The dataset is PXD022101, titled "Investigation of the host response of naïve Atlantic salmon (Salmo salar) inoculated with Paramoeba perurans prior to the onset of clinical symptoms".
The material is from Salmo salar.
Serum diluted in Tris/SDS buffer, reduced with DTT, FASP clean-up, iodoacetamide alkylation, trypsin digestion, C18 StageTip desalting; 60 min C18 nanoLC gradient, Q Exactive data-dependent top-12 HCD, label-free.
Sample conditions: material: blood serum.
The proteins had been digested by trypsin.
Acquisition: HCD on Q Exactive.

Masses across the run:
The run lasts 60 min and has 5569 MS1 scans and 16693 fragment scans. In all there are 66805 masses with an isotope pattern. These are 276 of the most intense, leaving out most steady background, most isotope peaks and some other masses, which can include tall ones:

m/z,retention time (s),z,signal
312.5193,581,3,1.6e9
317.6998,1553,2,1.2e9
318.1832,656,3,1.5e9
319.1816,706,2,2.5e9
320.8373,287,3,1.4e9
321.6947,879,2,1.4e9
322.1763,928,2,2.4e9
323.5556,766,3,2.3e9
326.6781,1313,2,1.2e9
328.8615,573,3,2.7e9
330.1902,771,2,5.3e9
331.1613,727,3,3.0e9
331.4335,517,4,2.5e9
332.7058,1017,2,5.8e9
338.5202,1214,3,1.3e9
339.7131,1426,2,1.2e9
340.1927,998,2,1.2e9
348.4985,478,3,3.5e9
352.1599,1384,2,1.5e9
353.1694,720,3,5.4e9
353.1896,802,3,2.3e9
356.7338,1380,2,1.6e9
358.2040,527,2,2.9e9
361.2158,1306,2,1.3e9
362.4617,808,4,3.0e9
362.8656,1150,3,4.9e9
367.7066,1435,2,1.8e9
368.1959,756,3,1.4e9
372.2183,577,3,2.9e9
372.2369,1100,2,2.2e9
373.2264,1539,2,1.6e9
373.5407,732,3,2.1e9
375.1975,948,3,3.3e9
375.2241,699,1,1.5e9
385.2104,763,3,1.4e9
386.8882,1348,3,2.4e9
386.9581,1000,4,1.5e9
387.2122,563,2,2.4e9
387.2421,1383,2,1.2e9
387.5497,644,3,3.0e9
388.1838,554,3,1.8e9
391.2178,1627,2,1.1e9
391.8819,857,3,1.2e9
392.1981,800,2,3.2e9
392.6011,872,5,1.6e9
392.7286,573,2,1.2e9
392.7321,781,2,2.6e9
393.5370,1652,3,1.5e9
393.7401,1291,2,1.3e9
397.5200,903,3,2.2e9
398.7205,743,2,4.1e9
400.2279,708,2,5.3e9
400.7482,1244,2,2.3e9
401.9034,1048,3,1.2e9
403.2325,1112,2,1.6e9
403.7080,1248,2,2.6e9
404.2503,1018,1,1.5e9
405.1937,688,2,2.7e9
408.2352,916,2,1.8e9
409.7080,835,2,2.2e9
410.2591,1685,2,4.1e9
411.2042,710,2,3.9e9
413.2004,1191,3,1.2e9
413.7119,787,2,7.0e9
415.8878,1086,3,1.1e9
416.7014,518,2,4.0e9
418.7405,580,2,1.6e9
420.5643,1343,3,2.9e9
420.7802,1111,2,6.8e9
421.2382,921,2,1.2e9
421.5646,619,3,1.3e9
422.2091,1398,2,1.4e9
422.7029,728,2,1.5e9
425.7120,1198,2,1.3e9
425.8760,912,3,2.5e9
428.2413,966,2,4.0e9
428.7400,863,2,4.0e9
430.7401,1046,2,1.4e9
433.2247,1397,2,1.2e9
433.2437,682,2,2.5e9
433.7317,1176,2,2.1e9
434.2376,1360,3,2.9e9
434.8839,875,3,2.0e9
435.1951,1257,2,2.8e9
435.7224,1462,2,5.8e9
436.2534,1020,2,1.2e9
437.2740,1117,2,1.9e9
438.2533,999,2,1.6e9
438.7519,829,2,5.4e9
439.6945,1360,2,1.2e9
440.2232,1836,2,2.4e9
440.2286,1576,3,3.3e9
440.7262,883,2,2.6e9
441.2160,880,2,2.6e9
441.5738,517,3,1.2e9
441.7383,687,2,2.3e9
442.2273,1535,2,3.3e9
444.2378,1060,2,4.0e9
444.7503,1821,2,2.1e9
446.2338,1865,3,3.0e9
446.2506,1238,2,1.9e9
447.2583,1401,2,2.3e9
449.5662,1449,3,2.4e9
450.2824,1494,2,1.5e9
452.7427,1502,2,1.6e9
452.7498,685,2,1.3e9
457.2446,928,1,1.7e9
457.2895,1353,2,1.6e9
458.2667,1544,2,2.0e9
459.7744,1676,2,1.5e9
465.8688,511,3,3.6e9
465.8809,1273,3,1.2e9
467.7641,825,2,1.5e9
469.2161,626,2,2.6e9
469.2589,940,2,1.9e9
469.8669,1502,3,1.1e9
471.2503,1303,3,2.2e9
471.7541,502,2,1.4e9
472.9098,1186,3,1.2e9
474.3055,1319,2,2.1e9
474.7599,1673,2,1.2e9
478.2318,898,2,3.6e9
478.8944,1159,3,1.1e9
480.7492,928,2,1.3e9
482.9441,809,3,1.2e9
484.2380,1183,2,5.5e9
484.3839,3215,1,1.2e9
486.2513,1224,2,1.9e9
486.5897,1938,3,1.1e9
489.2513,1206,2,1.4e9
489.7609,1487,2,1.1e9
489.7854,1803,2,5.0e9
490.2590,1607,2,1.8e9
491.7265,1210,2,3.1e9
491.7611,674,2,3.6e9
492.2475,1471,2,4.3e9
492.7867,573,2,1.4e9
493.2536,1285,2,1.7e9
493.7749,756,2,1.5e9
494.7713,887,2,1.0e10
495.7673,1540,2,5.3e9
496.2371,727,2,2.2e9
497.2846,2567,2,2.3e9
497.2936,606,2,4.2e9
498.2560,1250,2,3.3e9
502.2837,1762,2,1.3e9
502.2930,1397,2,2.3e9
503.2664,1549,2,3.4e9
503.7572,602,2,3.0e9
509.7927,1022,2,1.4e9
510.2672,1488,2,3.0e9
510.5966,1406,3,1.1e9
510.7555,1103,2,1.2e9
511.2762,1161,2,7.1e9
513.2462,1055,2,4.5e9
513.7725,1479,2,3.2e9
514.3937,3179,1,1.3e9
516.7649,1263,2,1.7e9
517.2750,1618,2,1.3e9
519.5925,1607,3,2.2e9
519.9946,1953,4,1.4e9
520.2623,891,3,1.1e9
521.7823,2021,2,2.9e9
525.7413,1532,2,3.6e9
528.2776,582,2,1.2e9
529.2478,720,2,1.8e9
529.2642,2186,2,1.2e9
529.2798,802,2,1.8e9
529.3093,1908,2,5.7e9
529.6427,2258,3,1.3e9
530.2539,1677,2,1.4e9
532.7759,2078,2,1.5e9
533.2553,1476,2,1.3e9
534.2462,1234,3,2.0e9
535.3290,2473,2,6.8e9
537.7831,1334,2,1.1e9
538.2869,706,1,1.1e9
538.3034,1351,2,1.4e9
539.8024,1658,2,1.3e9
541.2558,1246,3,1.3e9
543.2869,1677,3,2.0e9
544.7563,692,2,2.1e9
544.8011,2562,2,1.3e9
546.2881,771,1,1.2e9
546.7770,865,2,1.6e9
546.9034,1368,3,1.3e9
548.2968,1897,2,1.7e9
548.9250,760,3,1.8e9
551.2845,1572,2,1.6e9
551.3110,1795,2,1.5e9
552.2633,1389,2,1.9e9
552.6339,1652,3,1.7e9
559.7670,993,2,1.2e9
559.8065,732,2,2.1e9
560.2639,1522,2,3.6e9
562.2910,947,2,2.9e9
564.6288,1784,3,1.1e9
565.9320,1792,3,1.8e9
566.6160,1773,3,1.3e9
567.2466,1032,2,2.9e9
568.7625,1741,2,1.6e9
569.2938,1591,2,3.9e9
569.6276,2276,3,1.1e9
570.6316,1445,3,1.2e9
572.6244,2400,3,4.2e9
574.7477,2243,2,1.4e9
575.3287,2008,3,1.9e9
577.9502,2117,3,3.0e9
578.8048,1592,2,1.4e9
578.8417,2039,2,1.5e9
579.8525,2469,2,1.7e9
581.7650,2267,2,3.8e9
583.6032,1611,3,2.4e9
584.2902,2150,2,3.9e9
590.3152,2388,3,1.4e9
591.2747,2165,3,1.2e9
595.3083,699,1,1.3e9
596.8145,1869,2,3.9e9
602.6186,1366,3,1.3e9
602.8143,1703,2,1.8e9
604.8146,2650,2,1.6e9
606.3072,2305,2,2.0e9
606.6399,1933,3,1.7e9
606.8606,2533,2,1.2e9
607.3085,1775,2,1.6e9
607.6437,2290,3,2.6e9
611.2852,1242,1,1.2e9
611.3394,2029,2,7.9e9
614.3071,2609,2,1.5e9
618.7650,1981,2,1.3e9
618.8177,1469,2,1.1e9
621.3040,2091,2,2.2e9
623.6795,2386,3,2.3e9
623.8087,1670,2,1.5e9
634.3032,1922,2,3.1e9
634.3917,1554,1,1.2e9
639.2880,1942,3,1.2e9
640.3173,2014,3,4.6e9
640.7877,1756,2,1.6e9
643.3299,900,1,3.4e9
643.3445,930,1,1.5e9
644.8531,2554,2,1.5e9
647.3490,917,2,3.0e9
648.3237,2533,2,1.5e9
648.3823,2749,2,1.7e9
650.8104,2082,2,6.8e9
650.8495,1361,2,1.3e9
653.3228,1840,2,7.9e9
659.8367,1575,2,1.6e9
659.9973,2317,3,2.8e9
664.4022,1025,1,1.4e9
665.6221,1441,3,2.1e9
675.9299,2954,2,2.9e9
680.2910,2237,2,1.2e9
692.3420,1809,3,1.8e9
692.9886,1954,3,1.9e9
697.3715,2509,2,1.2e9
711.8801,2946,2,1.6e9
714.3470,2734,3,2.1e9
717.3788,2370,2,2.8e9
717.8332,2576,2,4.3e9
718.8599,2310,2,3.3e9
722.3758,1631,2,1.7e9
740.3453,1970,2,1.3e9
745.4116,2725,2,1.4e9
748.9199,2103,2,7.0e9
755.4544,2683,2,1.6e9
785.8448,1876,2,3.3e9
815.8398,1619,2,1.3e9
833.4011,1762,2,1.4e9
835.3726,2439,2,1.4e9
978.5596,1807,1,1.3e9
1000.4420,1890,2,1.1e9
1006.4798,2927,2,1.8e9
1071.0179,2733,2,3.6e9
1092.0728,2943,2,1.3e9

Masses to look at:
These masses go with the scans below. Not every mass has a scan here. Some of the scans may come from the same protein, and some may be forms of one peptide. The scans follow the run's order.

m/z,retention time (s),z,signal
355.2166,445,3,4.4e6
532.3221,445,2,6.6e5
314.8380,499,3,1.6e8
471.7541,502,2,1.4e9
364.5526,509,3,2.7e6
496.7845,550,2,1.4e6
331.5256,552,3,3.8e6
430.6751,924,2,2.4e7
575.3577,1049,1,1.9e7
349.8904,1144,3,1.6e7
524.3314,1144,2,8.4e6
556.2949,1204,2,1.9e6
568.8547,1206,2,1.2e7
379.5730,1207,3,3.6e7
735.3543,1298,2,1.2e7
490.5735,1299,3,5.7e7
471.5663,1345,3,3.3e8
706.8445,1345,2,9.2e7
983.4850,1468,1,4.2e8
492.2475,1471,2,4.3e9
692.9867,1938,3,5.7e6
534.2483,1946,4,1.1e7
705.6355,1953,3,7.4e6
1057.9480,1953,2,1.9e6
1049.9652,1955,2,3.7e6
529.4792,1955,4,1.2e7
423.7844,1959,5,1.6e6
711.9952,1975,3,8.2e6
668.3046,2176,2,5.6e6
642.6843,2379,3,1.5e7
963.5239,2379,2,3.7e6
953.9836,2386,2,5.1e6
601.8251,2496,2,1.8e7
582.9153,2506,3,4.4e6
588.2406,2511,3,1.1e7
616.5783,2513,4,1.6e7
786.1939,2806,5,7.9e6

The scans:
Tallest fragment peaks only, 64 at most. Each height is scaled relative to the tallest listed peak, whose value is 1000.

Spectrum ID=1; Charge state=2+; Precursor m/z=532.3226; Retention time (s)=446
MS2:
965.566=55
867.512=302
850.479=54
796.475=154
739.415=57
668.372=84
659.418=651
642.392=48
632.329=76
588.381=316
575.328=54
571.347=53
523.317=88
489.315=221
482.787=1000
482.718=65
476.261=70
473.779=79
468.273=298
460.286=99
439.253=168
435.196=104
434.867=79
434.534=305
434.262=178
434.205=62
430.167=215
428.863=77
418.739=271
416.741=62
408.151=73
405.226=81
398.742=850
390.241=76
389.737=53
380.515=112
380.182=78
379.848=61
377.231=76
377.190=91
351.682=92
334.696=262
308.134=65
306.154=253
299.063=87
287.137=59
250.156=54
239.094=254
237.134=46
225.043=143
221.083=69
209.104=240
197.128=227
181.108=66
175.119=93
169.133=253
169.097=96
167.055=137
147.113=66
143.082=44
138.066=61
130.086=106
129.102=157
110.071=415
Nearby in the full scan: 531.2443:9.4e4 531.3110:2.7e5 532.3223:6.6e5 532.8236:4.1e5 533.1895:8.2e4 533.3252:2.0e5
Annotation: 147.11 = y1+ +K; 390.24 = y3+ +SR; 489.32 = y4+ +V; 588.38 = y5+ +V; 659.42 = y6+ +A; 796.48 = y7+ +H; 398.74 = y7++; 867.51 = y8+ +A; 434.26 = y8++; 482.79 = y9++ +P; 197.13 = b2+ +VP; 405.23 = b4+ +AH; 476.26 = b5+ +A; 575.33 = b6+ +V; 129.10 = y1-H2O+; 130.09 = y1-NH3+; 642.39 = y6-NH3+; 389.74 = y7-H2O++; 850.48 = y8-NH3+; 473.78 = y9-H2O++; 250.16 = b3-H2O+; 169.13 = a2+; 377.23 = a4+; 523.32 = p-H2O++; 169.10 = internal-PA; 181.11 = internal-AH-CO; 209.10 = internal-AH; 306.15 = internal-PAH; 377.19 = internal-PAHA; 110.07 = Imm-H
ID: VPAHAVVSRK, 99%

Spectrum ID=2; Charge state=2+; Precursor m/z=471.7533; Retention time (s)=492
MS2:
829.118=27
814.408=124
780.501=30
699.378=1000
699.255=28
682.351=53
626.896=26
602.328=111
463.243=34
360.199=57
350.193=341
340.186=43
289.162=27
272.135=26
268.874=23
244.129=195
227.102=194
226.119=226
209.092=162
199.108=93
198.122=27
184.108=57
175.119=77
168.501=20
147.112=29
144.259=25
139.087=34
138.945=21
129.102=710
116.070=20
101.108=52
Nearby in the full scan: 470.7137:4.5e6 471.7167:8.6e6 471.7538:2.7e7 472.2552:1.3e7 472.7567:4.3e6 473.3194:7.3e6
Annotation: 175.12 = y1+ +R; 289.16 = y2+ +N; 360.20 = y3+ +A; 602.33 = y5+ +EL; 699.38 = y6+ +P; 350.19 = y6++; 814.41 = y7+ +D; 244.13 = b2+ +KD; 272.14 = y2-NH3+; 682.35 = y6-NH3+; 226.12 = b2-H2O+; 227.10 = b2-NH3+; 101.11 = a1+; 463.24 = p-NH3++; 340.19 = internal-PEL
ID: KDPELANR, 99%

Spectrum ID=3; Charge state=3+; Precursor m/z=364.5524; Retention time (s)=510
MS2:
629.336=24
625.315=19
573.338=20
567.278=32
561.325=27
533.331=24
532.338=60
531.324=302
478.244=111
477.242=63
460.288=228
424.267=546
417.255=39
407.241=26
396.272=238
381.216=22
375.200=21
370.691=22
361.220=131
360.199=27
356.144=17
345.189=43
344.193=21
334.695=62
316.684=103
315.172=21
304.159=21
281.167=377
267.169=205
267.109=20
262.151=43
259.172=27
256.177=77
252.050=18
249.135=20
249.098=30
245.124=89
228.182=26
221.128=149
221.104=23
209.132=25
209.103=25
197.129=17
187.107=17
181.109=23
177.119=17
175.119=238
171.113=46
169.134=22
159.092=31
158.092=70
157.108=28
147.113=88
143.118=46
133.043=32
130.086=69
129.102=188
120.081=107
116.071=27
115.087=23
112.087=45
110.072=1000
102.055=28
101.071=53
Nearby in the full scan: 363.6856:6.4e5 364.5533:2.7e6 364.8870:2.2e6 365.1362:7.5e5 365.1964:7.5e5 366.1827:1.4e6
Annotation: 175.12 = y1+ +R; 262.15 = y2+ +S; 361.22 = y3+ +V; 460.29 = y4+ +V; 531.32 = y5+ +A; 334.70 = y6++ +H; 256.18 = b2+ +RV; 177.12 = b3++ +P; 424.27 = b4+ +A; 561.33 = b5+ +H; 281.17 = b5++; 316.68 = b6++ +A; 157.11 = y1-H2O+; 158.09 = y1-NH3+; 245.12 = y2-NH3+; 344.19 = y3-NH3+; 120.08 = b2-NH3++; 407.24 = b4-NH3+; 228.18 = a2+; 396.27 = a4+; 533.33 = a5+; 143.12 = internal-AV-CO; 169.13 = internal-VP-CO; 171.11 = internal-AV; 181.11 = internal-AH-CO; 187.11 = internal-VS; 197.13 = internal-VP; 209.10 = internal-AH; 110.07 = Imm-H; 112.09 = Imm-R-NH3
ID: RVPAHAVVSR, 99%

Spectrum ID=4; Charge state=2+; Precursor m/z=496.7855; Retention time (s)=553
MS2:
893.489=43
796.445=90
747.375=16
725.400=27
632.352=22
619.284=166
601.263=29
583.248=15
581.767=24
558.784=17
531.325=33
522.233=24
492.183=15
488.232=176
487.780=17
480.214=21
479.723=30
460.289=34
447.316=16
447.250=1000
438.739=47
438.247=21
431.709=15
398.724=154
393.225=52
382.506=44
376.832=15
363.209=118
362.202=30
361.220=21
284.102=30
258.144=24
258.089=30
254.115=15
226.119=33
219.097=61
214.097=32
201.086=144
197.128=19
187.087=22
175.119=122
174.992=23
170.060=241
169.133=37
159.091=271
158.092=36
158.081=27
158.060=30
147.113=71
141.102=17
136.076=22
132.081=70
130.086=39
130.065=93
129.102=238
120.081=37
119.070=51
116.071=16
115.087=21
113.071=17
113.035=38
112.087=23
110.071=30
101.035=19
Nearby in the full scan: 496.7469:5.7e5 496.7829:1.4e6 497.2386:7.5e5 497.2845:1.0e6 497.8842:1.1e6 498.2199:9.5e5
Relative to scan 1, this peptide measures about 71.07 Da lighter. The peaks in common include that scan's b2+. Moved by the same mass, divided by the ion's charge: that scan's y7+ to 725.40 (y6+ here), y7++ to 363.21 (y6++ here), y8+ to 796.45 (y7+ here), y8++ to 398.72 (y7++ here), y9++ to 447.25 (y8++ here).
Annotation: 175.12 = y1+ +R; 361.22 = y3+ +VS; 460.29 = y4+ +V; 531.33 = y5+ +A; 725.40 = y6+ +H[Carbamidomethyl]; 363.21 = y6++; 796.45 = y7+ +A; 398.72 = y7++; 893.49 = y8+ +P; 447.25 = y8++; 197.13 = b2+ +VP; 632.35 = b6+; 158.09 = y1-NH3+; 438.25 = y8-H2O++; 438.74 = y8-NH3++; 258.14 = b5-H2O++; 169.13 = a2+; 487.78 = p-H2O++; 110.07 = Imm-H; 112.09 = Imm-R-NH3
ID: VPAH[Carbamidomethyl]AVVSR, 90%

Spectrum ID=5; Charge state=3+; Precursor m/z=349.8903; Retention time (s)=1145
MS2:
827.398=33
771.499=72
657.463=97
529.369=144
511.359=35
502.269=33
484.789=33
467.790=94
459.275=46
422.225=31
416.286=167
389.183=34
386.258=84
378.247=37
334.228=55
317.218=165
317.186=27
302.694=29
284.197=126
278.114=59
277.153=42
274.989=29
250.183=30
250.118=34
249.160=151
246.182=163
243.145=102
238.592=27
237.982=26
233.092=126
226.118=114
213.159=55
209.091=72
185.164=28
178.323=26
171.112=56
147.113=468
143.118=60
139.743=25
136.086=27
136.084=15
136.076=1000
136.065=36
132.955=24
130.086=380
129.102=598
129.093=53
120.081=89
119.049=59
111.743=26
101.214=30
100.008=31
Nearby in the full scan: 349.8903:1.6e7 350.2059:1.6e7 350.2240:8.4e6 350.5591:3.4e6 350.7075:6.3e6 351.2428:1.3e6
Annotation: 147.11 = y1+ +K; 246.18 = y2+ +V; 317.22 = y3+ +A; 416.29 = y4+ +V; 529.37 = y5+ +L; 657.46 = y6+ +K; 771.50 = y7+ +N; 386.26 = y7++; 467.79 = y8++ +Y; 277.15 = b2+ +IY; 129.10 = y1-H2O+; 130.09 = y1-NH3+; 459.28 = y8-NH3++; 502.27 = b4-NH3+; 249.16 = a2+; 143.12 = internal-VA-CO; 171.11 = internal-VA; 185.16 = internal-LV-CO; 213.16 = internal-LV; 243.15 = internal-NK; 250.12 = internal-YN-CO; 278.11 = internal-YN; 284.20 = internal-LVA; 136.08 = Imm-Y
ID: IYNKLVAVK, 99%

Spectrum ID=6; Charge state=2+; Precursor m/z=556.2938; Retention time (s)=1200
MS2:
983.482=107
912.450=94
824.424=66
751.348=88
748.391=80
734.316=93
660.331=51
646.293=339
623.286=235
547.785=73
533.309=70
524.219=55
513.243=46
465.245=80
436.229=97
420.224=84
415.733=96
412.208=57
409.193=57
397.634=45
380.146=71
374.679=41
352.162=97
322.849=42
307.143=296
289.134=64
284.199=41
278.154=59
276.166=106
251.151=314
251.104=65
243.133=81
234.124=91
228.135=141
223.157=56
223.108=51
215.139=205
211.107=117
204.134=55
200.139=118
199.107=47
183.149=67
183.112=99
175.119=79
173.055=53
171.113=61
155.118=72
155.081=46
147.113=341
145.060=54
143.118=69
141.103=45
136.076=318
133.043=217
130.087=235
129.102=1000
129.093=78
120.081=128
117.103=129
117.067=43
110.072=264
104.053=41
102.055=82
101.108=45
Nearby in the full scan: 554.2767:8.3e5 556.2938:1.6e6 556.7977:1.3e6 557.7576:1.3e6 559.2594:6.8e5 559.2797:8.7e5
Annotation: 147.11 = y1+ +K; 307.14 = y2+ +C[Carbamidomethyl]; 420.22 = y3+ +L; 533.31 = y4+ +L; 912.45 = y7+ +SYE; 983.48 = y8+ +A; 200.14 = b2+ +KA; 129.10 = y1-H2O+; 130.09 = y1-NH3+; 289.13 = y2-H2O+; 183.11 = b2-NH3+; 101.11 = a1+; 547.79 = p-NH3++; 380.15 = internal-SYE; 102.06 = Imm-E; 133.04 = Imm-C(cam); 136.08 = Imm-Y
ID: KASYELLC[Carbamidomethyl]K, 99%

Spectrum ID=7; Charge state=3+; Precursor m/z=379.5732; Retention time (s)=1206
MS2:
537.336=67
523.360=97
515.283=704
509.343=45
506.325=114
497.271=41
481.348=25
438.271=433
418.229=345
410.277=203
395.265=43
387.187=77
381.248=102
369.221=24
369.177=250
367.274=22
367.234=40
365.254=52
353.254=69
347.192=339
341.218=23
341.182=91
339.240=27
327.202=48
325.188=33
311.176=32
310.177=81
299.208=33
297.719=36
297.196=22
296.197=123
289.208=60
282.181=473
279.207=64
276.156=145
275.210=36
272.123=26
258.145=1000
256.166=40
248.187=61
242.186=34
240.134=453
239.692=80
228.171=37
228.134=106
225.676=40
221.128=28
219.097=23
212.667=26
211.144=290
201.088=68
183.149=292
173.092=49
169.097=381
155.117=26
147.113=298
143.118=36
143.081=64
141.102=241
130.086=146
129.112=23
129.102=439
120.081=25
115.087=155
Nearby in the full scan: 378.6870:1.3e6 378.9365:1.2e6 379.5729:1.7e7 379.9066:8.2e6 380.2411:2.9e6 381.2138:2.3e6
Annotation: 147.11 = y1+ +K; 276.16 = y2+ +E; 347.19 = y3+ +A; 418.23 = y4+ +A; 515.28 = y5+ +P; 258.15 = y5++; 242.19 = b2+ +IK; 339.24 = b3+ +P; 523.36 = b5+ +LA; 129.10 = y1-H2O+; 130.09 = y1-NH3+; 497.27 = y5-H2O+; 240.13 = internal-PAA; 272.12 = internal-AAE; 282.18 = internal-PLA; 369.18 = internal-PAAE; 381.25 = internal-PLAV; 410.28 = internal-KPLA
ID: IKPLAVPAAEK, 98%

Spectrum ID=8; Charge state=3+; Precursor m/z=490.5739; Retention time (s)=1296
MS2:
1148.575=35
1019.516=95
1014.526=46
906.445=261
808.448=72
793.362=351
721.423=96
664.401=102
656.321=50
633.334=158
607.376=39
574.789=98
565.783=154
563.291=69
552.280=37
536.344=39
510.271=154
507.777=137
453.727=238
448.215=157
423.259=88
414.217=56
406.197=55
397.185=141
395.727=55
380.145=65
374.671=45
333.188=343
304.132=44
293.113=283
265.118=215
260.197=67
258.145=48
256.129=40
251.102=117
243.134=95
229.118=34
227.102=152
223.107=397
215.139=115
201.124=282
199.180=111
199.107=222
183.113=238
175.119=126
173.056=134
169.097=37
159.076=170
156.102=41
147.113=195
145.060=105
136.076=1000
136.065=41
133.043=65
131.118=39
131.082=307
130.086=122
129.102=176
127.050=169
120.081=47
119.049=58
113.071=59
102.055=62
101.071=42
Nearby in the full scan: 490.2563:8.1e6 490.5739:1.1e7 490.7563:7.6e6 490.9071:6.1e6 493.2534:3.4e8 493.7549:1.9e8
Annotation: 175.12 = y1+ +R; 333.19 = y3+ +GT; 448.22 = y4+ +D; 633.33 = y5+ +K[Carbamidomethyl]; 793.36 = y6+ +C[Carbamidomethyl]; 397.19 = y6++; 906.45 = y7+ +L; 453.73 = y7++; 510.27 = y8++ +L; 1148.58 = y9+ +E; 574.79 = y9++; 656.32 = y10++ +Y; 159.08 = b2+ +AS; 565.78 = y9-H2O++; 304.13 = b3-H2O+; 131.08 = a2+; 145.06 = internal-DG-CO; 173.06 = internal-DG; 215.14 = internal-EL-CO; 223.11 = internal-SY-CO; 243.13 = internal-EL; 251.10 = internal-SY; 265.12 = internal-YE-CO; 293.11 = internal-YE; 380.15 = internal-SYE; 406.20 = internal-YEL; 102.06 = Imm-E; 133.04 = Imm-C(cam); 136.08 = Imm-Y
ID: ASYELLC[Carbamidomethyl]K[Carbamidomethyl]DGTR, 90%

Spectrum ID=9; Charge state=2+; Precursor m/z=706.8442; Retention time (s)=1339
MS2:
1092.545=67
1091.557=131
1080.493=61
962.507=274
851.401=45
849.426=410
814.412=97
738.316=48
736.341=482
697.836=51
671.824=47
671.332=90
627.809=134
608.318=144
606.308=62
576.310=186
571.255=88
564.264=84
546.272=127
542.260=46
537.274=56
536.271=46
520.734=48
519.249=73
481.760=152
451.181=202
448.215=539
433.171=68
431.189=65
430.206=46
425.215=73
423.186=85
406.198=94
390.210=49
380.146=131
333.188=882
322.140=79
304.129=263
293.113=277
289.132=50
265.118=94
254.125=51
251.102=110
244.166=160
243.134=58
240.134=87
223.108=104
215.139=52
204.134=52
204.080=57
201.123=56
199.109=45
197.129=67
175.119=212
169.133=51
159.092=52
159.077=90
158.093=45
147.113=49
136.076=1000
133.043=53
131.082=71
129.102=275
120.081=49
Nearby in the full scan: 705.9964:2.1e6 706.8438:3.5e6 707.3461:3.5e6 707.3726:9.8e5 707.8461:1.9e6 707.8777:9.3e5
Against scan 8, the neutral mass is about 57.03 Da lighter. Shared peaks include that scan's b2+, y1+, y3+ and y4+. Moved by the same mass, divided by the ion's charge: that scan's y5+ to 576.31, y6+ to 736.34, y7+ to 849.43, y7++ to 425.22, y8++ to 481.76.
Annotation: 175.12 = y1+ +R; 333.19 = y3+ +GT; 448.22 = y4+ +D; 576.31 = y5+ +K; 736.34 = y6+ +C[Carbamidomethyl]; 849.43 = y7+ +L; 425.22 = y7++; 962.51 = y8+ +L; 481.76 = y8++; 1091.56 = y9+ +E; 546.27 = y9++; 627.81 = y10++ +Y; 671.33 = y11++ +S; 159.08 = b2+ +AS; 322.14 = b3+ +Y; 451.18 = b4+ +E; 564.26 = b5+ +L; 1080.49 = b9+; 158.09 = y1-NH3+; 430.21 = y4-H2O+; 431.19 = y4-NH3+; 537.27 = y9-H2O++; 304.13 = b3-H2O+; 433.17 = b4-H2O+; 131.08 = a2+; 423.19 = a4+; 536.27 = a5+; 697.84 = p-H2O++; 215.14 = internal-EL-CO; 223.11 = internal-SY-CO; 243.13 = internal-EL; 251.10 = internal-SY; 265.12 = internal-YE-CO; 289.13 = internal-C[Carbamidomethyl]K; 293.11 = internal-YE; 380.15 = internal-SYE; 406.20 = internal-YEL; 133.04 = Imm-C(cam); 136.08 = Imm-Y
ID: ASYELLC[Carbamidomethyl]KDGTR, 99%

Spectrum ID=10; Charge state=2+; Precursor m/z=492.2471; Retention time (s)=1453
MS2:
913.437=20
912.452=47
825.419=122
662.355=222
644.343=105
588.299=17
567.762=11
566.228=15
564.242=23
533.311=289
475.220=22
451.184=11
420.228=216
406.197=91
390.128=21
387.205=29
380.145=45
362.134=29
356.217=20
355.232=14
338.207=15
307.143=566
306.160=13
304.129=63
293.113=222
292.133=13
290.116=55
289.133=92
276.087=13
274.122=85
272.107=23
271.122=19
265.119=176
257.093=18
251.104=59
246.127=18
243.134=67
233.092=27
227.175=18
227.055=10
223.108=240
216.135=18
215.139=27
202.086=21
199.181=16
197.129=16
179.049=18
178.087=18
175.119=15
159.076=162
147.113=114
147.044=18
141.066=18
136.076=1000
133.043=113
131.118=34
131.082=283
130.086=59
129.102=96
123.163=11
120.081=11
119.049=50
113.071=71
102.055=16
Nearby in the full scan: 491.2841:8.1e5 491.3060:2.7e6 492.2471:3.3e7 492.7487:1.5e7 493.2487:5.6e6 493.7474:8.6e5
Against scan 6, the neutral mass is about 128.09 Da lighter. The peaks in common include that scan's y1+, y2+, y3+, y4+ and y7+.
Annotation: 147.11 = y1+ +K; 307.14 = y2+ +C[Carbamidomethyl]; 420.23 = y3+ +L; 533.31 = y4+ +L; 662.36 = y5+ +E; 825.42 = y6+ +Y; 912.45 = y7+ +S; 159.08 = b2+ +AS; 451.18 = b4+ +YE; 129.10 = y1-H2O+; 130.09 = y1-NH3+; 289.13 = y2-H2O+; 290.12 = y2-NH3+; 644.34 = y5-H2O+; 141.07 = b2-H2O+; 304.13 = b3-H2O+; 131.08 = a2+; 199.18 = internal-LL-CO; 215.14 = internal-EL-CO; 223.11 = internal-SY-CO; 227.18 = internal-LL; 233.09 = internal-SY-H2O; 243.13 = internal-EL; 246.13 = internal-LC[Carbamidomethyl]-CO; 251.10 = internal-SY; 265.12 = internal-YE-CO; 274.12 = internal-LC[Carbamidomethyl]; 293.11 = internal-YE; 338.21 = internal-ELL-H2O; 356.22 = internal-ELL; 362.13 = internal-SYE-H2O; 380.15 = internal-SYE; 387.21 = internal-LLC[Carbamidomethyl]; 406.20 = internal-YEL; 102.06 = Imm-E; 133.04 = Imm-C(cam); 136.08 = Imm-Y
ID: ASYELLC[Carbamidomethyl]K, 99%

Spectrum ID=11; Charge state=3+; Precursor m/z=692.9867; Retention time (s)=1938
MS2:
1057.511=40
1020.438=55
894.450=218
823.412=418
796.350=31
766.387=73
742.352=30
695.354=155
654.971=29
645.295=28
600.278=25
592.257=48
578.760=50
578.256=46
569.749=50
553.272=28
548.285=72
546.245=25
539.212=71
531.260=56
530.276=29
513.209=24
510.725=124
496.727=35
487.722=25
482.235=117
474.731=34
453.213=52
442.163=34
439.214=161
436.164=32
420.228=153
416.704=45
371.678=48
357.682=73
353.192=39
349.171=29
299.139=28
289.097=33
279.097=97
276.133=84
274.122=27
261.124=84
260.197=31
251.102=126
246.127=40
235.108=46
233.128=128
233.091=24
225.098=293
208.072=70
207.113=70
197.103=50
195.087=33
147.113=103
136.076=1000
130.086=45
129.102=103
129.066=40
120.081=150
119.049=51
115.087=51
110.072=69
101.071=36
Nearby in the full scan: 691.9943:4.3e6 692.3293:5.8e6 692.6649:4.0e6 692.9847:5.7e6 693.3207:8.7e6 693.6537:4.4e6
Annotation: 147.11 = y1+ +K; 260.20 = y2+ +L; 420.23 = y3+ +C[Carbamidomethyl]; 548.29 = y4+ +Q; 695.35 = y5+ +F; 766.39 = y6+ +A; 823.41 = y7+ +G; 894.45 = y8+ +A; 1057.51 = y9+ +Y; 225.10 = b2+ +SH; 353.19 = b3+ +K; 482.24 = b4+ +E; 742.35 = b6+ +PY; 371.68 = b6++; 453.21 = b7++ +Y; 1020.44 = b8+ +D; 510.73 = b8++; 592.26 = b9++ +Y; 129.10 = y1-H2O+; 130.09 = y1-NH3+; 530.28 = y4-H2O+; 531.26 = y4-NH3+; 439.21 = y8-NH3++; 578.26 = y10-NH3++; 197.10 = a2+; 129.07 = internal-AG; 207.11 = internal-YA-CO; 233.13 = internal-PY-CO; 235.11 = internal-YA; 246.13 = internal-C[Carbamidomethyl]L-CO; 251.10 = internal-YD-CO; 261.12 = internal-PY; 274.12 = internal-C[Carbamidomethyl]L; 276.13 = internal-FQ; 279.10 = internal-YD; 289.10 = internal-QC[Carbamidomethyl]; 436.16 = internal-FQC[Carbamidomethyl]; 442.16 = internal-YYD; 539.21 = internal-PYYD; 101.07 = Imm-Q; 110.07 = Imm-H; 120.08 = Imm-F; 136.08 = Imm-Y; 578.76 = y10-NH3++ isotope
ID: SHKEPYYDYAGAFQC[Carbamidomethyl]LK, 99%

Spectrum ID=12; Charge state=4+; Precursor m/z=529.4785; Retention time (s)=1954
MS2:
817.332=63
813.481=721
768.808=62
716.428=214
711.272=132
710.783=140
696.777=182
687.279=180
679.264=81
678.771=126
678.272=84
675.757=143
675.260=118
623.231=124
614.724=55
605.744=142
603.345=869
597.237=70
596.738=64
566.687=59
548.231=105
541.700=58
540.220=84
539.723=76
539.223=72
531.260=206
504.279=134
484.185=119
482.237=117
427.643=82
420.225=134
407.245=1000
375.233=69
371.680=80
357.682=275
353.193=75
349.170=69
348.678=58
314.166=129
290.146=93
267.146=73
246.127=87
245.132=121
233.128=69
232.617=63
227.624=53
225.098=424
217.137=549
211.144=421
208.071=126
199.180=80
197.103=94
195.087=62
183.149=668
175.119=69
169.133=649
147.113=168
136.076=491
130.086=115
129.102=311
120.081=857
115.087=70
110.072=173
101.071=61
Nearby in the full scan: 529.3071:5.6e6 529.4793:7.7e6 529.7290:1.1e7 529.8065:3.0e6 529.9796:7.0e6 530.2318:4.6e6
Compared with scan 11, this peptide measures about 37.95 Da heavier. Recurring here: that scan's b2+, b3+, b4+, b6++, y1+ and y3+.
Annotation: 147.11 = y1+ +K; 420.23 = y3+ +C[Carbamidomethyl]L; 605.74 = y10++; 687.28 = y11++ +Y; 768.81 = y12++ +Y; 817.33 = y13++ +P; 225.10 = b2+ +SH; 353.19 = b3+ +K; 482.24 = b4+ +E; 290.15 = b5++ +P; 371.68 = b6++ +Y; 675.26 = b11++; 710.78 = b12++ +A; 129.10 = y1-H2O+; 130.09 = y1-NH3+; 531.26 = y4-NH3+; 596.74 = y10-H2O++; 597.24 = y10-NH3++; 678.27 = y11-H2O++; 678.77 = y11-NH3++; 232.62 = b4-H2O++; 197.10 = a2+; 101.07 = Imm-Q; 110.07 = Imm-H; 120.08 = Imm-F; 136.08 = Imm-Y; 675.76 = b11++ isotope
ID: SHKEPYYDYAGAFQC[Carbamidomethyl]LK with a calcium ion in place of two protons (+37.947 Da) (unlocalised), 90%

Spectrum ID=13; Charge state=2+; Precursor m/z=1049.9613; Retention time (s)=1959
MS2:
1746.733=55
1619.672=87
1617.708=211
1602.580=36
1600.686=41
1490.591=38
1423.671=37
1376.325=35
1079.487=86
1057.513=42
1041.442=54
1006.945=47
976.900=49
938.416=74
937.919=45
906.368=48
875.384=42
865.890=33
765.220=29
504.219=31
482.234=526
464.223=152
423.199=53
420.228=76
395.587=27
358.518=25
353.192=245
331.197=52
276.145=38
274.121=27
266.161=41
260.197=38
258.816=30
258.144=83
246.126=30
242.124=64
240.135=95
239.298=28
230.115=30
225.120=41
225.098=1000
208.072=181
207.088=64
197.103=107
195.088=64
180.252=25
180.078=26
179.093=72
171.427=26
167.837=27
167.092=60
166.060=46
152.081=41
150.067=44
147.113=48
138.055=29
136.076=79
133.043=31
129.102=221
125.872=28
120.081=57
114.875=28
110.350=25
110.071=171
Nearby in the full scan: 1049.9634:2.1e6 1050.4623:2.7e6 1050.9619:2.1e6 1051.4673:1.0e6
Annotation: 147.11 = y1+ +K; 260.20 = y2+ +L; 420.23 = y3+ +C[Carbamidomethyl]; 1057.51 = y9+; 1617.71 = y13+; 1746.73 = y14+ +E; 937.92 = y15++ +K; 225.10 = b2+ +SH; 353.19 = b3+ +K; 482.23 = b4+ +E; 129.10 = y1-H2O+; 1600.69 = y13-NH3+; 207.09 = b2-H2O+; 464.22 = b4-H2O+; 197.10 = a2+; 1041.44 = p-NH3++; 240.14 = internal-KE-H2O; 246.13 = internal-C[Carbamidomethyl]L-CO; 258.14 = internal-KE; 266.16 = internal-HK; 274.12 = internal-C[Carbamidomethyl]L; 110.07 = Imm-H; 120.08 = Imm-F; 133.04 = Imm-C(cam); 136.08 = Imm-Y; 938.42 = y15++ isotope
ID: SHKEPYYDYAGAFQC[Carbamidomethyl]LK, carrying a sodium ion in place of a proton (+21.982 Da) at an undetermined site, 40%

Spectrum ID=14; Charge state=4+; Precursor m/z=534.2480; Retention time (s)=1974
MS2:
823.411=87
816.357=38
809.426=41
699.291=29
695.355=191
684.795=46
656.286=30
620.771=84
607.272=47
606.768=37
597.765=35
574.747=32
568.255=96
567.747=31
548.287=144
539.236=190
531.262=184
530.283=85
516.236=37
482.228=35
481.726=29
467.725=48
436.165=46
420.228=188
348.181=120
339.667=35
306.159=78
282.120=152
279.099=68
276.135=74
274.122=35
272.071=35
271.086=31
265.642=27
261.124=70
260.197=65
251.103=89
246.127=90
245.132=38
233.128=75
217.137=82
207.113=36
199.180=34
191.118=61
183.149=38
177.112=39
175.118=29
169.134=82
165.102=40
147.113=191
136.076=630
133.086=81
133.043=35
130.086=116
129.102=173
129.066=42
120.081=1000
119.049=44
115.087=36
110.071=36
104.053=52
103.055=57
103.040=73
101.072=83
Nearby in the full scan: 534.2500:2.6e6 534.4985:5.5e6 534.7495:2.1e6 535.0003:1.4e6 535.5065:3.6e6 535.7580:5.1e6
Compared with scan 11, this peptide measures about 57.02 Da heavier. Recurring here: scan 11's y1+, y2+, y3+, y4+, y5+ and y7+. Moved by the same mass, divided by the ion's charge: scan 11's b2+ to 282.12, b7++ to 481.73, b8++ to 539.24, b9++ to 620.77.
Annotation: 147.11 = y1+ +K; 260.20 = y2+ +L; 420.23 = y3+ +C[Carbamidomethyl]; 548.29 = y4+ +Q; 695.36 = y5+ +F; 348.18 = y5++; 823.41 = y7+ +GA; 282.12 = b2+ +SH[Carbamidomethyl]; 481.73 = b7++; 539.24 = b8++ +D; 620.77 = b9++ +Y; 656.29 = b10++ +A; 684.80 = b11++ +G; 129.10 = y1-H2O+; 130.09 = y1-NH3+; 531.26 = y4-NH3+; 339.67 = y5-NH3++; 261.12 = b4-H2O++; 129.07 = internal-AG; 246.13 = internal-C[Carbamidomethyl]L-CO; 251.10 = internal-YD-CO; 274.12 = internal-C[Carbamidomethyl]L; 276.14 = internal-FQ; 279.10 = internal-YD; 436.17 = internal-FQC[Carbamidomethyl]; 101.07 = Imm-Q; 110.07 = Imm-H; 120.08 = Imm-F; 133.04 = Imm-C(cam); 136.08 = Imm-Y; 482.23 = b7++ isotope
ID: SH[Carbamidomethyl]KEPYYDYAGAFQC[Carbamidomethyl]LK, 55%; else [Carbamidomethyl]-SHKEPYYDYAGAFQC[Carbamidomethyl]LK, 15%
Localization is not certain.

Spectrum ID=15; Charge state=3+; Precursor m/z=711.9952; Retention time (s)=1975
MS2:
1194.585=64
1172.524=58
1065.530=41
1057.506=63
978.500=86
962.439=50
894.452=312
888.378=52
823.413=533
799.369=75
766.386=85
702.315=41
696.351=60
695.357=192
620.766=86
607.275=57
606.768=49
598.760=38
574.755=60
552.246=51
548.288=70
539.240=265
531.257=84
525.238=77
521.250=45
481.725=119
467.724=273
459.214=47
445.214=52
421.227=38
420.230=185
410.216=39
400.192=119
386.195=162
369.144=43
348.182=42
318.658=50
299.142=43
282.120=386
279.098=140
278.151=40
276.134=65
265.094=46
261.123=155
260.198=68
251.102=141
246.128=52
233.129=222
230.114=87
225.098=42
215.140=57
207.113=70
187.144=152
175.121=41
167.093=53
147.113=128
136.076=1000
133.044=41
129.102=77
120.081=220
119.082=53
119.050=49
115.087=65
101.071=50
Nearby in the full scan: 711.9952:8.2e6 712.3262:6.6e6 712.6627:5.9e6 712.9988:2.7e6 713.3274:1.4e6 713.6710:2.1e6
Compared with scan 11, this peptide measures about 57.03 Da heavier. The peaks in common include that scan's y2+, y3+, y4+, y5+, y6+, y7+, y8+ and y9+. Shifted by that mass, divided by the ion's charge: that scan's b2+ to 282.12, b3+ to 410.22, b6+ to 799.37, b6++ to 400.19, b7++ to 481.73.
Annotation: 147.11 = y1+ +K; 260.20 = y2+ +L; 420.23 = y3+ +C[Carbamidomethyl]; 548.29 = y4+ +Q; 695.36 = y5+ +F; 348.18 = y5++; 766.39 = y6+ +A; 823.41 = y7+ +G; 894.45 = y8+ +A; 1057.51 = y9+ +Y; 1172.52 = y10+ +D; 282.12 = b2+ +SH[Carbamidomethyl]; 410.22 = b3+ +K; 318.66 = b5++ +EP; 799.37 = b6+ +Y; 400.19 = b6++; 962.44 = b7+ +Y; 481.73 = b7++; 539.24 = b8++ +D; 620.77 = b9++ +Y; 129.10 = y1-H2O+; 531.26 = y4-NH3+; 521.25 = b4-H2O+; 261.12 = b4-H2O++; 251.10 = internal-YD-CO; 276.13 = internal-FQ; 279.10 = internal-YD; 101.07 = Imm-Q; 120.08 = Imm-F; 133.04 = Imm-C(cam); 136.08 = Imm-Y
ID: SH[Carbamidomethyl]KEPYYDYAGAFQC[Carbamidomethyl]LK, 55%; else [Carbamidomethyl]-SHKEPYYDYAGAFQC[Carbamidomethyl]LK, 15%
Localization is not certain.

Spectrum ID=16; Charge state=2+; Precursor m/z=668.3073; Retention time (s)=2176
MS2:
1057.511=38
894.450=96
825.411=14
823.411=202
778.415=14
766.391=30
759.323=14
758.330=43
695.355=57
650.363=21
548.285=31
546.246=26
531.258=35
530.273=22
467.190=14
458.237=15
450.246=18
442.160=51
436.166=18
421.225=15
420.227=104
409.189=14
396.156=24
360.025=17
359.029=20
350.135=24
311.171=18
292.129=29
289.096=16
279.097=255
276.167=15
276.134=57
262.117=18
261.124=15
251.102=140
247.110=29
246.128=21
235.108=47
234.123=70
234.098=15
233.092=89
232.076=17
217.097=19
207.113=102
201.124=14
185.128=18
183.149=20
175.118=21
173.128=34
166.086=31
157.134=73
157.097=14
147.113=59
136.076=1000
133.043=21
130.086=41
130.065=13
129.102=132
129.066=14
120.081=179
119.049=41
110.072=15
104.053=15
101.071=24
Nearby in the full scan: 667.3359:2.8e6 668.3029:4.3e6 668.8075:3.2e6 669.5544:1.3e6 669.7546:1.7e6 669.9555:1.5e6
Compared with scan 11, the neutral mass is about 741.34 Da lighter. Shared peaks include scan 11's y1+, y3+, y4+, y5+, y6+, y7+, y8+ and y9+. Shifted by that mass: scan 11's b8+ to 279.10 (b2+ here).
Annotation: 147.11 = y1+ +K; 420.23 = y3+ +C[Carbamidomethyl]L; 548.29 = y4+ +Q; 695.36 = y5+ +F; 766.39 = y6+ +A; 823.41 = y7+ +G; 894.45 = y8+ +A; 1057.51 = y9+ +Y; 279.10 = b2+ +YD; 442.16 = b3+ +Y; 129.10 = y1-H2O+; 130.09 = y1-NH3+; 530.27 = y4-H2O+; 531.26 = y4-NH3+; 251.10 = a2+; 129.07 = internal-AG; 207.11 = internal-YA-CO; 235.11 = internal-YA; 276.13 = internal-FQ; 289.10 = internal-QC[Carbamidomethyl]; 292.13 = internal-YAG; 350.14 = internal-DYA; 436.17 = internal-FQC[Carbamidomethyl]; 101.07 = Imm-Q; 120.08 = Imm-F; 133.04 = Imm-C(cam); 136.08 = Imm-Y
ID: YDYAGAFQC[Carbamidomethyl]LK, 99%

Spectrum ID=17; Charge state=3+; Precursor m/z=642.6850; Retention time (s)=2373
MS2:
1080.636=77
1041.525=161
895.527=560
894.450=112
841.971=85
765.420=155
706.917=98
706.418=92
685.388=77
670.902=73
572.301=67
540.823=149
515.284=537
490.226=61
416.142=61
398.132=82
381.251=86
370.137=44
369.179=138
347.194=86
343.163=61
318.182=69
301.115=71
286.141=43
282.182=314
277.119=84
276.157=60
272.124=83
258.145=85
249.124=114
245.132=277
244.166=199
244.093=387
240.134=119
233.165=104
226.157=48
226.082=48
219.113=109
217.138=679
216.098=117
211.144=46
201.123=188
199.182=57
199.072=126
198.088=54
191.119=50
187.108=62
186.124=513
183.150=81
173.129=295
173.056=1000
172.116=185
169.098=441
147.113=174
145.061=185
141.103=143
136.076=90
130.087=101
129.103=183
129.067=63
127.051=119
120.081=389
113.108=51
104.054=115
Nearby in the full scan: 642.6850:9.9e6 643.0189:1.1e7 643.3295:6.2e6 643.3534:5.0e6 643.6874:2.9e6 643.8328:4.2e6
Against scan 7, the neutral mass is about 789.34 Da heavier. Recurring here: scan 7's y1+, y2+, y3+, y5+ and y5++.
Annotation: 147.11 = y1+ +K; 276.16 = y2+ +E; 347.19 = y3+ +A; 515.28 = y5+ +PA; 258.15 = y5++; 685.39 = y7+ +AV; 895.53 = y9+ +PL; 1080.64 = y10+ +K[Carbamidomethyl]; 540.82 = y10++; 670.90 = y12++ +FI; 706.42 = y13++ +A; 841.97 = y16++ +GDV; 173.06 = b2+ +DG; 244.09 = b3+ +A; 301.12 = b4+ +G; 416.14 = b5+ +D; 129.10 = y1-H2O+; 130.09 = y1-NH3+; 226.08 = b3-H2O+; 398.13 = b5-H2O+; 145.06 = a2+; 216.10 = a3+; 129.07 = internal-GA; 141.10 = internal-PA-CO; 169.10 = internal-PA; 183.15 = internal-PL-CO; 191.12 = internal-AF-CO; 211.14 = internal-PL; 219.11 = internal-AF; 240.13 = internal-PAA; 272.12 = internal-GDV; 282.18 = internal-PLA; 286.14 = internal-DVA; 318.18 = internal-VAF; 343.16 = internal-AGDV; 369.18 = internal-PAAE; 381.25 = internal-PLAV; 120.08 = Imm-F; 706.92 = y13++ isotope
ID: DGAGDVAFIK[Carbamidomethyl]PLAVPAAEK, 90%

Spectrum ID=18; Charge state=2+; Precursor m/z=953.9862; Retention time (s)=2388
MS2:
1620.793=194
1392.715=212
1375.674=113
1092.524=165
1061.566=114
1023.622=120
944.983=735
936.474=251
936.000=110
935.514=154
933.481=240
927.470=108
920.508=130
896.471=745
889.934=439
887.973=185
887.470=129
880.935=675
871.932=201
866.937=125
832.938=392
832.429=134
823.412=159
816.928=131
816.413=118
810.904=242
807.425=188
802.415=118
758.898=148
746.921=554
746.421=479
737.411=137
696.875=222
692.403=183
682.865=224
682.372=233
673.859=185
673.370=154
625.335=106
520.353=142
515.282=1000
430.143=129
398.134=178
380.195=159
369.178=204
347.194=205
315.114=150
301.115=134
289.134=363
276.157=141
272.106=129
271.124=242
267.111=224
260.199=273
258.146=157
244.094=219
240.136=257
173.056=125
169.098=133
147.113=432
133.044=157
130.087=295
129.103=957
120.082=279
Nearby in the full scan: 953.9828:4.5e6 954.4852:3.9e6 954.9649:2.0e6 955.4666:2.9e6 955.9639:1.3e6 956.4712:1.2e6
Annotation: nothing assigned
ID: unidentified

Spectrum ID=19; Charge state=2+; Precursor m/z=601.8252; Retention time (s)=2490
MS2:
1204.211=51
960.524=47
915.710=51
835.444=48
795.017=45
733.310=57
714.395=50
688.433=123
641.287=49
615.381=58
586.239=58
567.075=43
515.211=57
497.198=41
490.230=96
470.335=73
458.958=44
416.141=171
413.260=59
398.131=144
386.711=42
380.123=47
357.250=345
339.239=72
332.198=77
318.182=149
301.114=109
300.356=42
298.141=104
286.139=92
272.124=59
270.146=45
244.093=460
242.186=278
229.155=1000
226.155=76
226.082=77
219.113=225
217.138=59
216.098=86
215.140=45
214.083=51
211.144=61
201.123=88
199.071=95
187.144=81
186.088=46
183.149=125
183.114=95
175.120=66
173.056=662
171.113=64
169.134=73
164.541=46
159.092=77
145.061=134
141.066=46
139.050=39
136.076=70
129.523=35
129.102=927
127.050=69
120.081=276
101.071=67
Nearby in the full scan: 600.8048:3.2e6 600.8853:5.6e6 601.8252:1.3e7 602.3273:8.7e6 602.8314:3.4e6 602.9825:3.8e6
Compared with scan 17, this peptide measures about 723.40 Da lighter. The peaks in common include scan 17's b2+, b3+, b4+ and b5+.
Annotation: 229.16 = y2+ +PL; 357.25 = y3+ +K; 470.34 = y4+ +I; 688.43 = y6+ +AF; 173.06 = b2+ +DG; 244.09 = b3+ +A; 301.11 = b4+ +G; 416.14 = b5+ +D; 515.21 = b6+ +V; 586.24 = b7+ +A; 733.31 = b8+ +F; 211.14 = y2-H2O+; 339.24 = y3-H2O+; 226.08 = b3-H2O+; 398.13 = b5-H2O+; 497.20 = b6-H2O+; 145.06 = a2+; 216.10 = a3+; 171.11 = internal-VA; 186.09 = internal-GAG; 219.11 = internal-AF; 226.16 = internal-KP; 242.19 = internal-IK; 272.12 = internal-GDV; 286.14 = internal-DVA; 318.18 = internal-VAF; 332.20 = internal-AFI; 120.08 = Imm-F
ID: DGAGDVAFIKPL, 99%

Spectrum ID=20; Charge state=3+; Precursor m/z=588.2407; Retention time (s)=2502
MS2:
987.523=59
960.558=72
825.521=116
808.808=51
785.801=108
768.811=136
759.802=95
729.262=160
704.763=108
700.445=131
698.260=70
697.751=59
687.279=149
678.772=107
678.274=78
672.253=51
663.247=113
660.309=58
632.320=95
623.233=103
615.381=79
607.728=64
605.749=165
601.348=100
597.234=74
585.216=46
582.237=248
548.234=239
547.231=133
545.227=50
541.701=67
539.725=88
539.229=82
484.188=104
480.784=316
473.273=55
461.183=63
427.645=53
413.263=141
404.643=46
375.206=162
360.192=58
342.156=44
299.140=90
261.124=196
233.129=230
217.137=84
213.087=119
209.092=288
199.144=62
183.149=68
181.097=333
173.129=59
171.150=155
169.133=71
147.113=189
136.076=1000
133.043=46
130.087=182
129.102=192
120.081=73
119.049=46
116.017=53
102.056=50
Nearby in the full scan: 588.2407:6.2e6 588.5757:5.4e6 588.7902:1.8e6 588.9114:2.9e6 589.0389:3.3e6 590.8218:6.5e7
Annotation: 147.11 = y1+ +K; 605.75 = y10++; 687.28 = y11++ +Y; 768.81 = y12++ +Y; 545.23 = y13+++ +P; 129.10 = y1-H2O+; 130.09 = y1-NH3+; 597.23 = y10-NH3++; 678.27 = y11-H2O++; 678.77 = y11-NH3++; 759.80 = y12-H2O++; 808.81 = y13-NH3++; 209.09 = b2-H2O+; 102.06 = a1+; 582.24 = p-H2O+++; 120.08 = Imm-F; 133.04 = Imm-C(cam); 136.08 = Imm-Y
ID: EPYYDYAGAFQC[Carbamidomethyl]LK + a calcium ion in place of two protons (+37.947 Da) (site open), 40%

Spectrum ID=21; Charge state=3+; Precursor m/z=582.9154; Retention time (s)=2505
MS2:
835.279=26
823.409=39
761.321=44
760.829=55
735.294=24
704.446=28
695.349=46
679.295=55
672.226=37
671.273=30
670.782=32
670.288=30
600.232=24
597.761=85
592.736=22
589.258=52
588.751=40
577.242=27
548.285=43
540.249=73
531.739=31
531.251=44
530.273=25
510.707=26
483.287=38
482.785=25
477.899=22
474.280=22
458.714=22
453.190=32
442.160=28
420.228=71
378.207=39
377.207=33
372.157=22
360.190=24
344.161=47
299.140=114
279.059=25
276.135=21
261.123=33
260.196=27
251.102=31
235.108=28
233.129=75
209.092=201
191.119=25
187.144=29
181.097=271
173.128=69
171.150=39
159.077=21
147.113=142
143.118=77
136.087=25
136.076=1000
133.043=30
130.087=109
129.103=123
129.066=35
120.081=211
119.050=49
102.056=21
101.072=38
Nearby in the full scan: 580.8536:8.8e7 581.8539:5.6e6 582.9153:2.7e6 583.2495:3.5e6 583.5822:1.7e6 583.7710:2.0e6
Annotation: nothing assigned
ID: unassigned

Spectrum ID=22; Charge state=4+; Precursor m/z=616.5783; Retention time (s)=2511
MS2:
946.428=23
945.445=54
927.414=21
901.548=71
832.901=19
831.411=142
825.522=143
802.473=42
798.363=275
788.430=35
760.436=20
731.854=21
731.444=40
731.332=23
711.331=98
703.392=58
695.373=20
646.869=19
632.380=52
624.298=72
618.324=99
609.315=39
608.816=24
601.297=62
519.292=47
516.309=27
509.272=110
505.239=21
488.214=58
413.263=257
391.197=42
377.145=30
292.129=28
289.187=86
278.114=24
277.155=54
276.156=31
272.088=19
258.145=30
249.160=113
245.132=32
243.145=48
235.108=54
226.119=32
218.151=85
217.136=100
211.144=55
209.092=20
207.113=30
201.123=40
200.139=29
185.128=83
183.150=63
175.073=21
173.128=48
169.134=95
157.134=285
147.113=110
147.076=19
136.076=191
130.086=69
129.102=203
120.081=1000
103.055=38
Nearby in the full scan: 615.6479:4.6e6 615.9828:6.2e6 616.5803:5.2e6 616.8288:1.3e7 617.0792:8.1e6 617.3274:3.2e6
Annotation: 147.11 = y1+ +K; 218.15 = y2+ +A; 289.19 = y3+ +A; 509.27 = y5+ +GY; 624.30 = y6+ +D; 711.33 = y7+ +S; 798.36 = y8+ +S; 831.41 = y15++; 277.16 = b2+ +IY; 391.20 = b3+ +N; 519.29 = b4+ +K; 632.38 = b5+ +L; 731.44 = b6+ +V; 901.55 = b8+ +AV; 703.39 = b12++; 129.10 = y1-H2O+; 130.09 = y1-NH3+; 200.14 = y2-H2O+; 201.12 = y2-NH3+; 927.41 = y9-H2O+; 249.16 = a2+; 147.08 = internal-SS-CO; 175.07 = internal-SS; 207.11 = internal-FS-CO; 235.11 = internal-FS; 243.15 = internal-NK; 278.11 = internal-YN; 292.13 = internal-GYA; 377.15 = internal-DFN; 505.24 = internal-KDFN; 120.08 = Imm-F; 136.08 = Imm-Y
ID: IYNKLVAVKDFNLFSSDGYAAK, 99%

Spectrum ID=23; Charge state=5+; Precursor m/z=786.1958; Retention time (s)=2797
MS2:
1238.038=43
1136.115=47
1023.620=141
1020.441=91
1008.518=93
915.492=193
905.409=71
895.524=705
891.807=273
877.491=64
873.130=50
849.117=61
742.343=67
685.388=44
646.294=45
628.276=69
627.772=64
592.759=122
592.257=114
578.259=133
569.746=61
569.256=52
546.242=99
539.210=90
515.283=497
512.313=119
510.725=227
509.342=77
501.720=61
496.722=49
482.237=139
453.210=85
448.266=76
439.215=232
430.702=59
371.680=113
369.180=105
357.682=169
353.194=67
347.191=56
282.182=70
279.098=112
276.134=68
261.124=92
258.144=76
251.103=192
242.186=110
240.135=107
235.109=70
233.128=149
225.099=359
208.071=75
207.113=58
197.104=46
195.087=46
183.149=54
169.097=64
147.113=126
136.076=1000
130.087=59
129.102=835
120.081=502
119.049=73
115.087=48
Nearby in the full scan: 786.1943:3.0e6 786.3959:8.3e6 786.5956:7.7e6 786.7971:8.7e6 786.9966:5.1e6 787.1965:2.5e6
Against scan 11, the neutral mass is about 1850.00 Da heavier. Shared peaks include scan 11's b3+, b4+, b6++, b7++, b8+, b8++, b9++ and y1+.
Annotation: 147.11 = y1+ +K; 347.19 = y3+ +AE; 515.28 = y5+ +PA; 258.14 = y5++; 685.39 = y7+ +AV; 895.52 = y9+ +PL; 448.27 = y9++; 1023.62 = y10+ +K; 512.31 = y10++; 877.49 = y18++; 849.12 = y24+++; 891.81 = y26+++ +GA; 915.49 = y27+++ +A; 225.10 = b2+ +SH; 353.19 = b3+ +K; 482.24 = b4+ +E; 371.68 = b6++ +PY; 905.41 = b7+ +Y; 453.21 = b7++; 1020.44 = b8+ +D; 510.73 = b8++; 592.26 = b9++ +Y; 627.77 = b10++ +A; 129.10 = y1-H2O+; 130.09 = y1-NH3+; 501.72 = b8-H2O++; 197.10 = a2+; 169.10 = internal-PA; 207.11 = internal-YA-CO; 233.13 = internal-PY-CO; 235.11 = internal-YA; 240.14 = internal-PAA; 242.19 = internal-LK; 251.10 = internal-YD-CO; 261.12 = internal-PY; 276.13 = internal-FQ; 279.10 = internal-YD; 282.18 = internal-PLA; 369.18 = internal-PAAE; 539.21 = internal-PYYD; 120.08 = Imm-F; 136.08 = Imm-Y; 592.76 = b9++ isotope; 628.28 = b10++ isotope
ID: SHKEPYYDYAGAFQC[Carbamidomethyl]LKDGAGDVAFIKPLAVPAAEK, 90%

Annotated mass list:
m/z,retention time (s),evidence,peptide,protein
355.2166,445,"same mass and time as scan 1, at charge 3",VPAHAVVSRK,tf1 (or a close relative)
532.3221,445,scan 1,VPAHAVVSRK,tf1 (or a close relative)
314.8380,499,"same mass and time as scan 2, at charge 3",KDPELANR,tf1 (or a close relative)
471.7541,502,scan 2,KDPELANR,tf1 (or a close relative)
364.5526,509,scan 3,RVPAHAVVSR,tf1 (or a close relative)
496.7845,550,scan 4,VPAH[Carbamidomethyl]AVVSR,tf1 (or a close relative)
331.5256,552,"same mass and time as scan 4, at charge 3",VPAH[Carbamidomethyl]AVVSR,tf1 (or a close relative)
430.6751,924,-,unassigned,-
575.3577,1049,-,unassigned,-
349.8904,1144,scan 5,IYNKLVAVK,tf1 (or a close relative)
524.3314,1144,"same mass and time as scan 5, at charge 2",IYNKLVAVK,tf1 (or a close relative)
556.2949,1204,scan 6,KASYELLC[Carbamidomethyl]K,tf1 (or a close relative)
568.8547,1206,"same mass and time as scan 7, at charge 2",IKPLAVPAAEK,tf1 (or a close relative)
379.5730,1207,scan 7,IKPLAVPAAEK,tf1 (or a close relative)
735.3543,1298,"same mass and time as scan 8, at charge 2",ASYELLC[Carbamidomethyl]K[Carbamidomethyl]DGTR,tf1 (or a close relative)
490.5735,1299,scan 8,ASYELLC[Carbamidomethyl]K[Carbamidomethyl]DGTR,tf1 (or a close relative)
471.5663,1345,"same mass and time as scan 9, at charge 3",ASYELLC[Carbamidomethyl]KDGTR,tf1 (or a close relative)
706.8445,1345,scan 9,ASYELLC[Carbamidomethyl]KDGTR,tf1 (or a close relative)
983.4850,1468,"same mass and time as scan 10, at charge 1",ASYELLC[Carbamidomethyl]K,tf1 (or a close relative)
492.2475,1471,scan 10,ASYELLC[Carbamidomethyl]K,tf1 (or a close relative)
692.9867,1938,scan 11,SHKEPYYDYAGAFQC[Carbamidomethyl]LK,tf1 (or a close relative)
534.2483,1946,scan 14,SH[Carbamidomethyl]KEPYYDYAGAFQC[Carbamidomethyl]LK (uncertain),"tf1 (or a close relative), if the peptide is right"
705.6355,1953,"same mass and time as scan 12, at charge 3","SHKEPYYDYAGAFQC[Carbamidomethyl]LK, carrying a calcium ion in place of two protons (+37.947 Da) at an undetermined site",tf1 (or a close relative)
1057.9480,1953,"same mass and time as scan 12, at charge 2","SHKEPYYDYAGAFQC[Carbamidomethyl]LK and a calcium ion in place of two protons (+37.947 Da), position not fixed by the fragments",tf1 (or a close relative)
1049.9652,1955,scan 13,"SHKEPYYDYAGAFQC[Carbamidomethyl]LK plus a sodium ion in place of a proton (+21.982 Da), site not determined (only a guess)","tf1 (or a close relative), if the peptide is right"
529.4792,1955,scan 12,SHKEPYYDYAGAFQC[Carbamidomethyl]LK + a calcium ion in place of two protons (+37.947 Da) (site open),tf1 (or a close relative)
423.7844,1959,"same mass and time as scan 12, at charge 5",SHKEPYYDYAGAFQC[Carbamidomethyl]LK with a calcium ion in place of two protons (+37.947 Da); the site is not settled,tf1 (or a close relative)
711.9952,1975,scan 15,SH[Carbamidomethyl]KEPYYDYAGAFQC[Carbamidomethyl]LK (uncertain),"tf1 (or a close relative), if the peptide is right"
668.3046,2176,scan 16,YDYAGAFQC[Carbamidomethyl]LK,tf1 (or a close relative)
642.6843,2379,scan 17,DGAGDVAFIK[Carbamidomethyl]PLAVPAAEK,tf1 (or a close relative)
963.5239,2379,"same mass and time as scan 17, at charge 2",DGAGDVAFIK[Carbamidomethyl]PLAVPAAEK,tf1 (or a close relative)
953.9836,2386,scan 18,unassigned,-
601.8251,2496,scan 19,DGAGDVAFIKPL,tf1 (or a close relative)
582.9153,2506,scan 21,unassigned,-
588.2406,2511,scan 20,EPYYDYAGAFQC[Carbamidomethyl]LK with a calcium ion in place of two protons (+37.947 Da) (unlocalised) (only a guess),"tf1 (or a close relative), if the peptide is right"
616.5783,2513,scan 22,IYNKLVAVKDFNLFSSDGYAAK,tf1 (or a close relative)
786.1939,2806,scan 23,SHKEPYYDYAGAFQC[Carbamidomethyl]LKDGAGDVAFIKPLAVPAAEK,tf1 (or a close relative)

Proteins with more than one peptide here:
- Scans 1, 2, 3, 4, 5, 6, 7, 8, 9, 10, 11, 12, 16, 17, 19, 22 and 23: 15 peptides of Serotransferrin-1 (tf1, P80426). These scans cover residues 193-240 and 253-292 of its 690 residues. Each could also come from a close relative. Scans 13, 14, 15 and 20 may belong here too.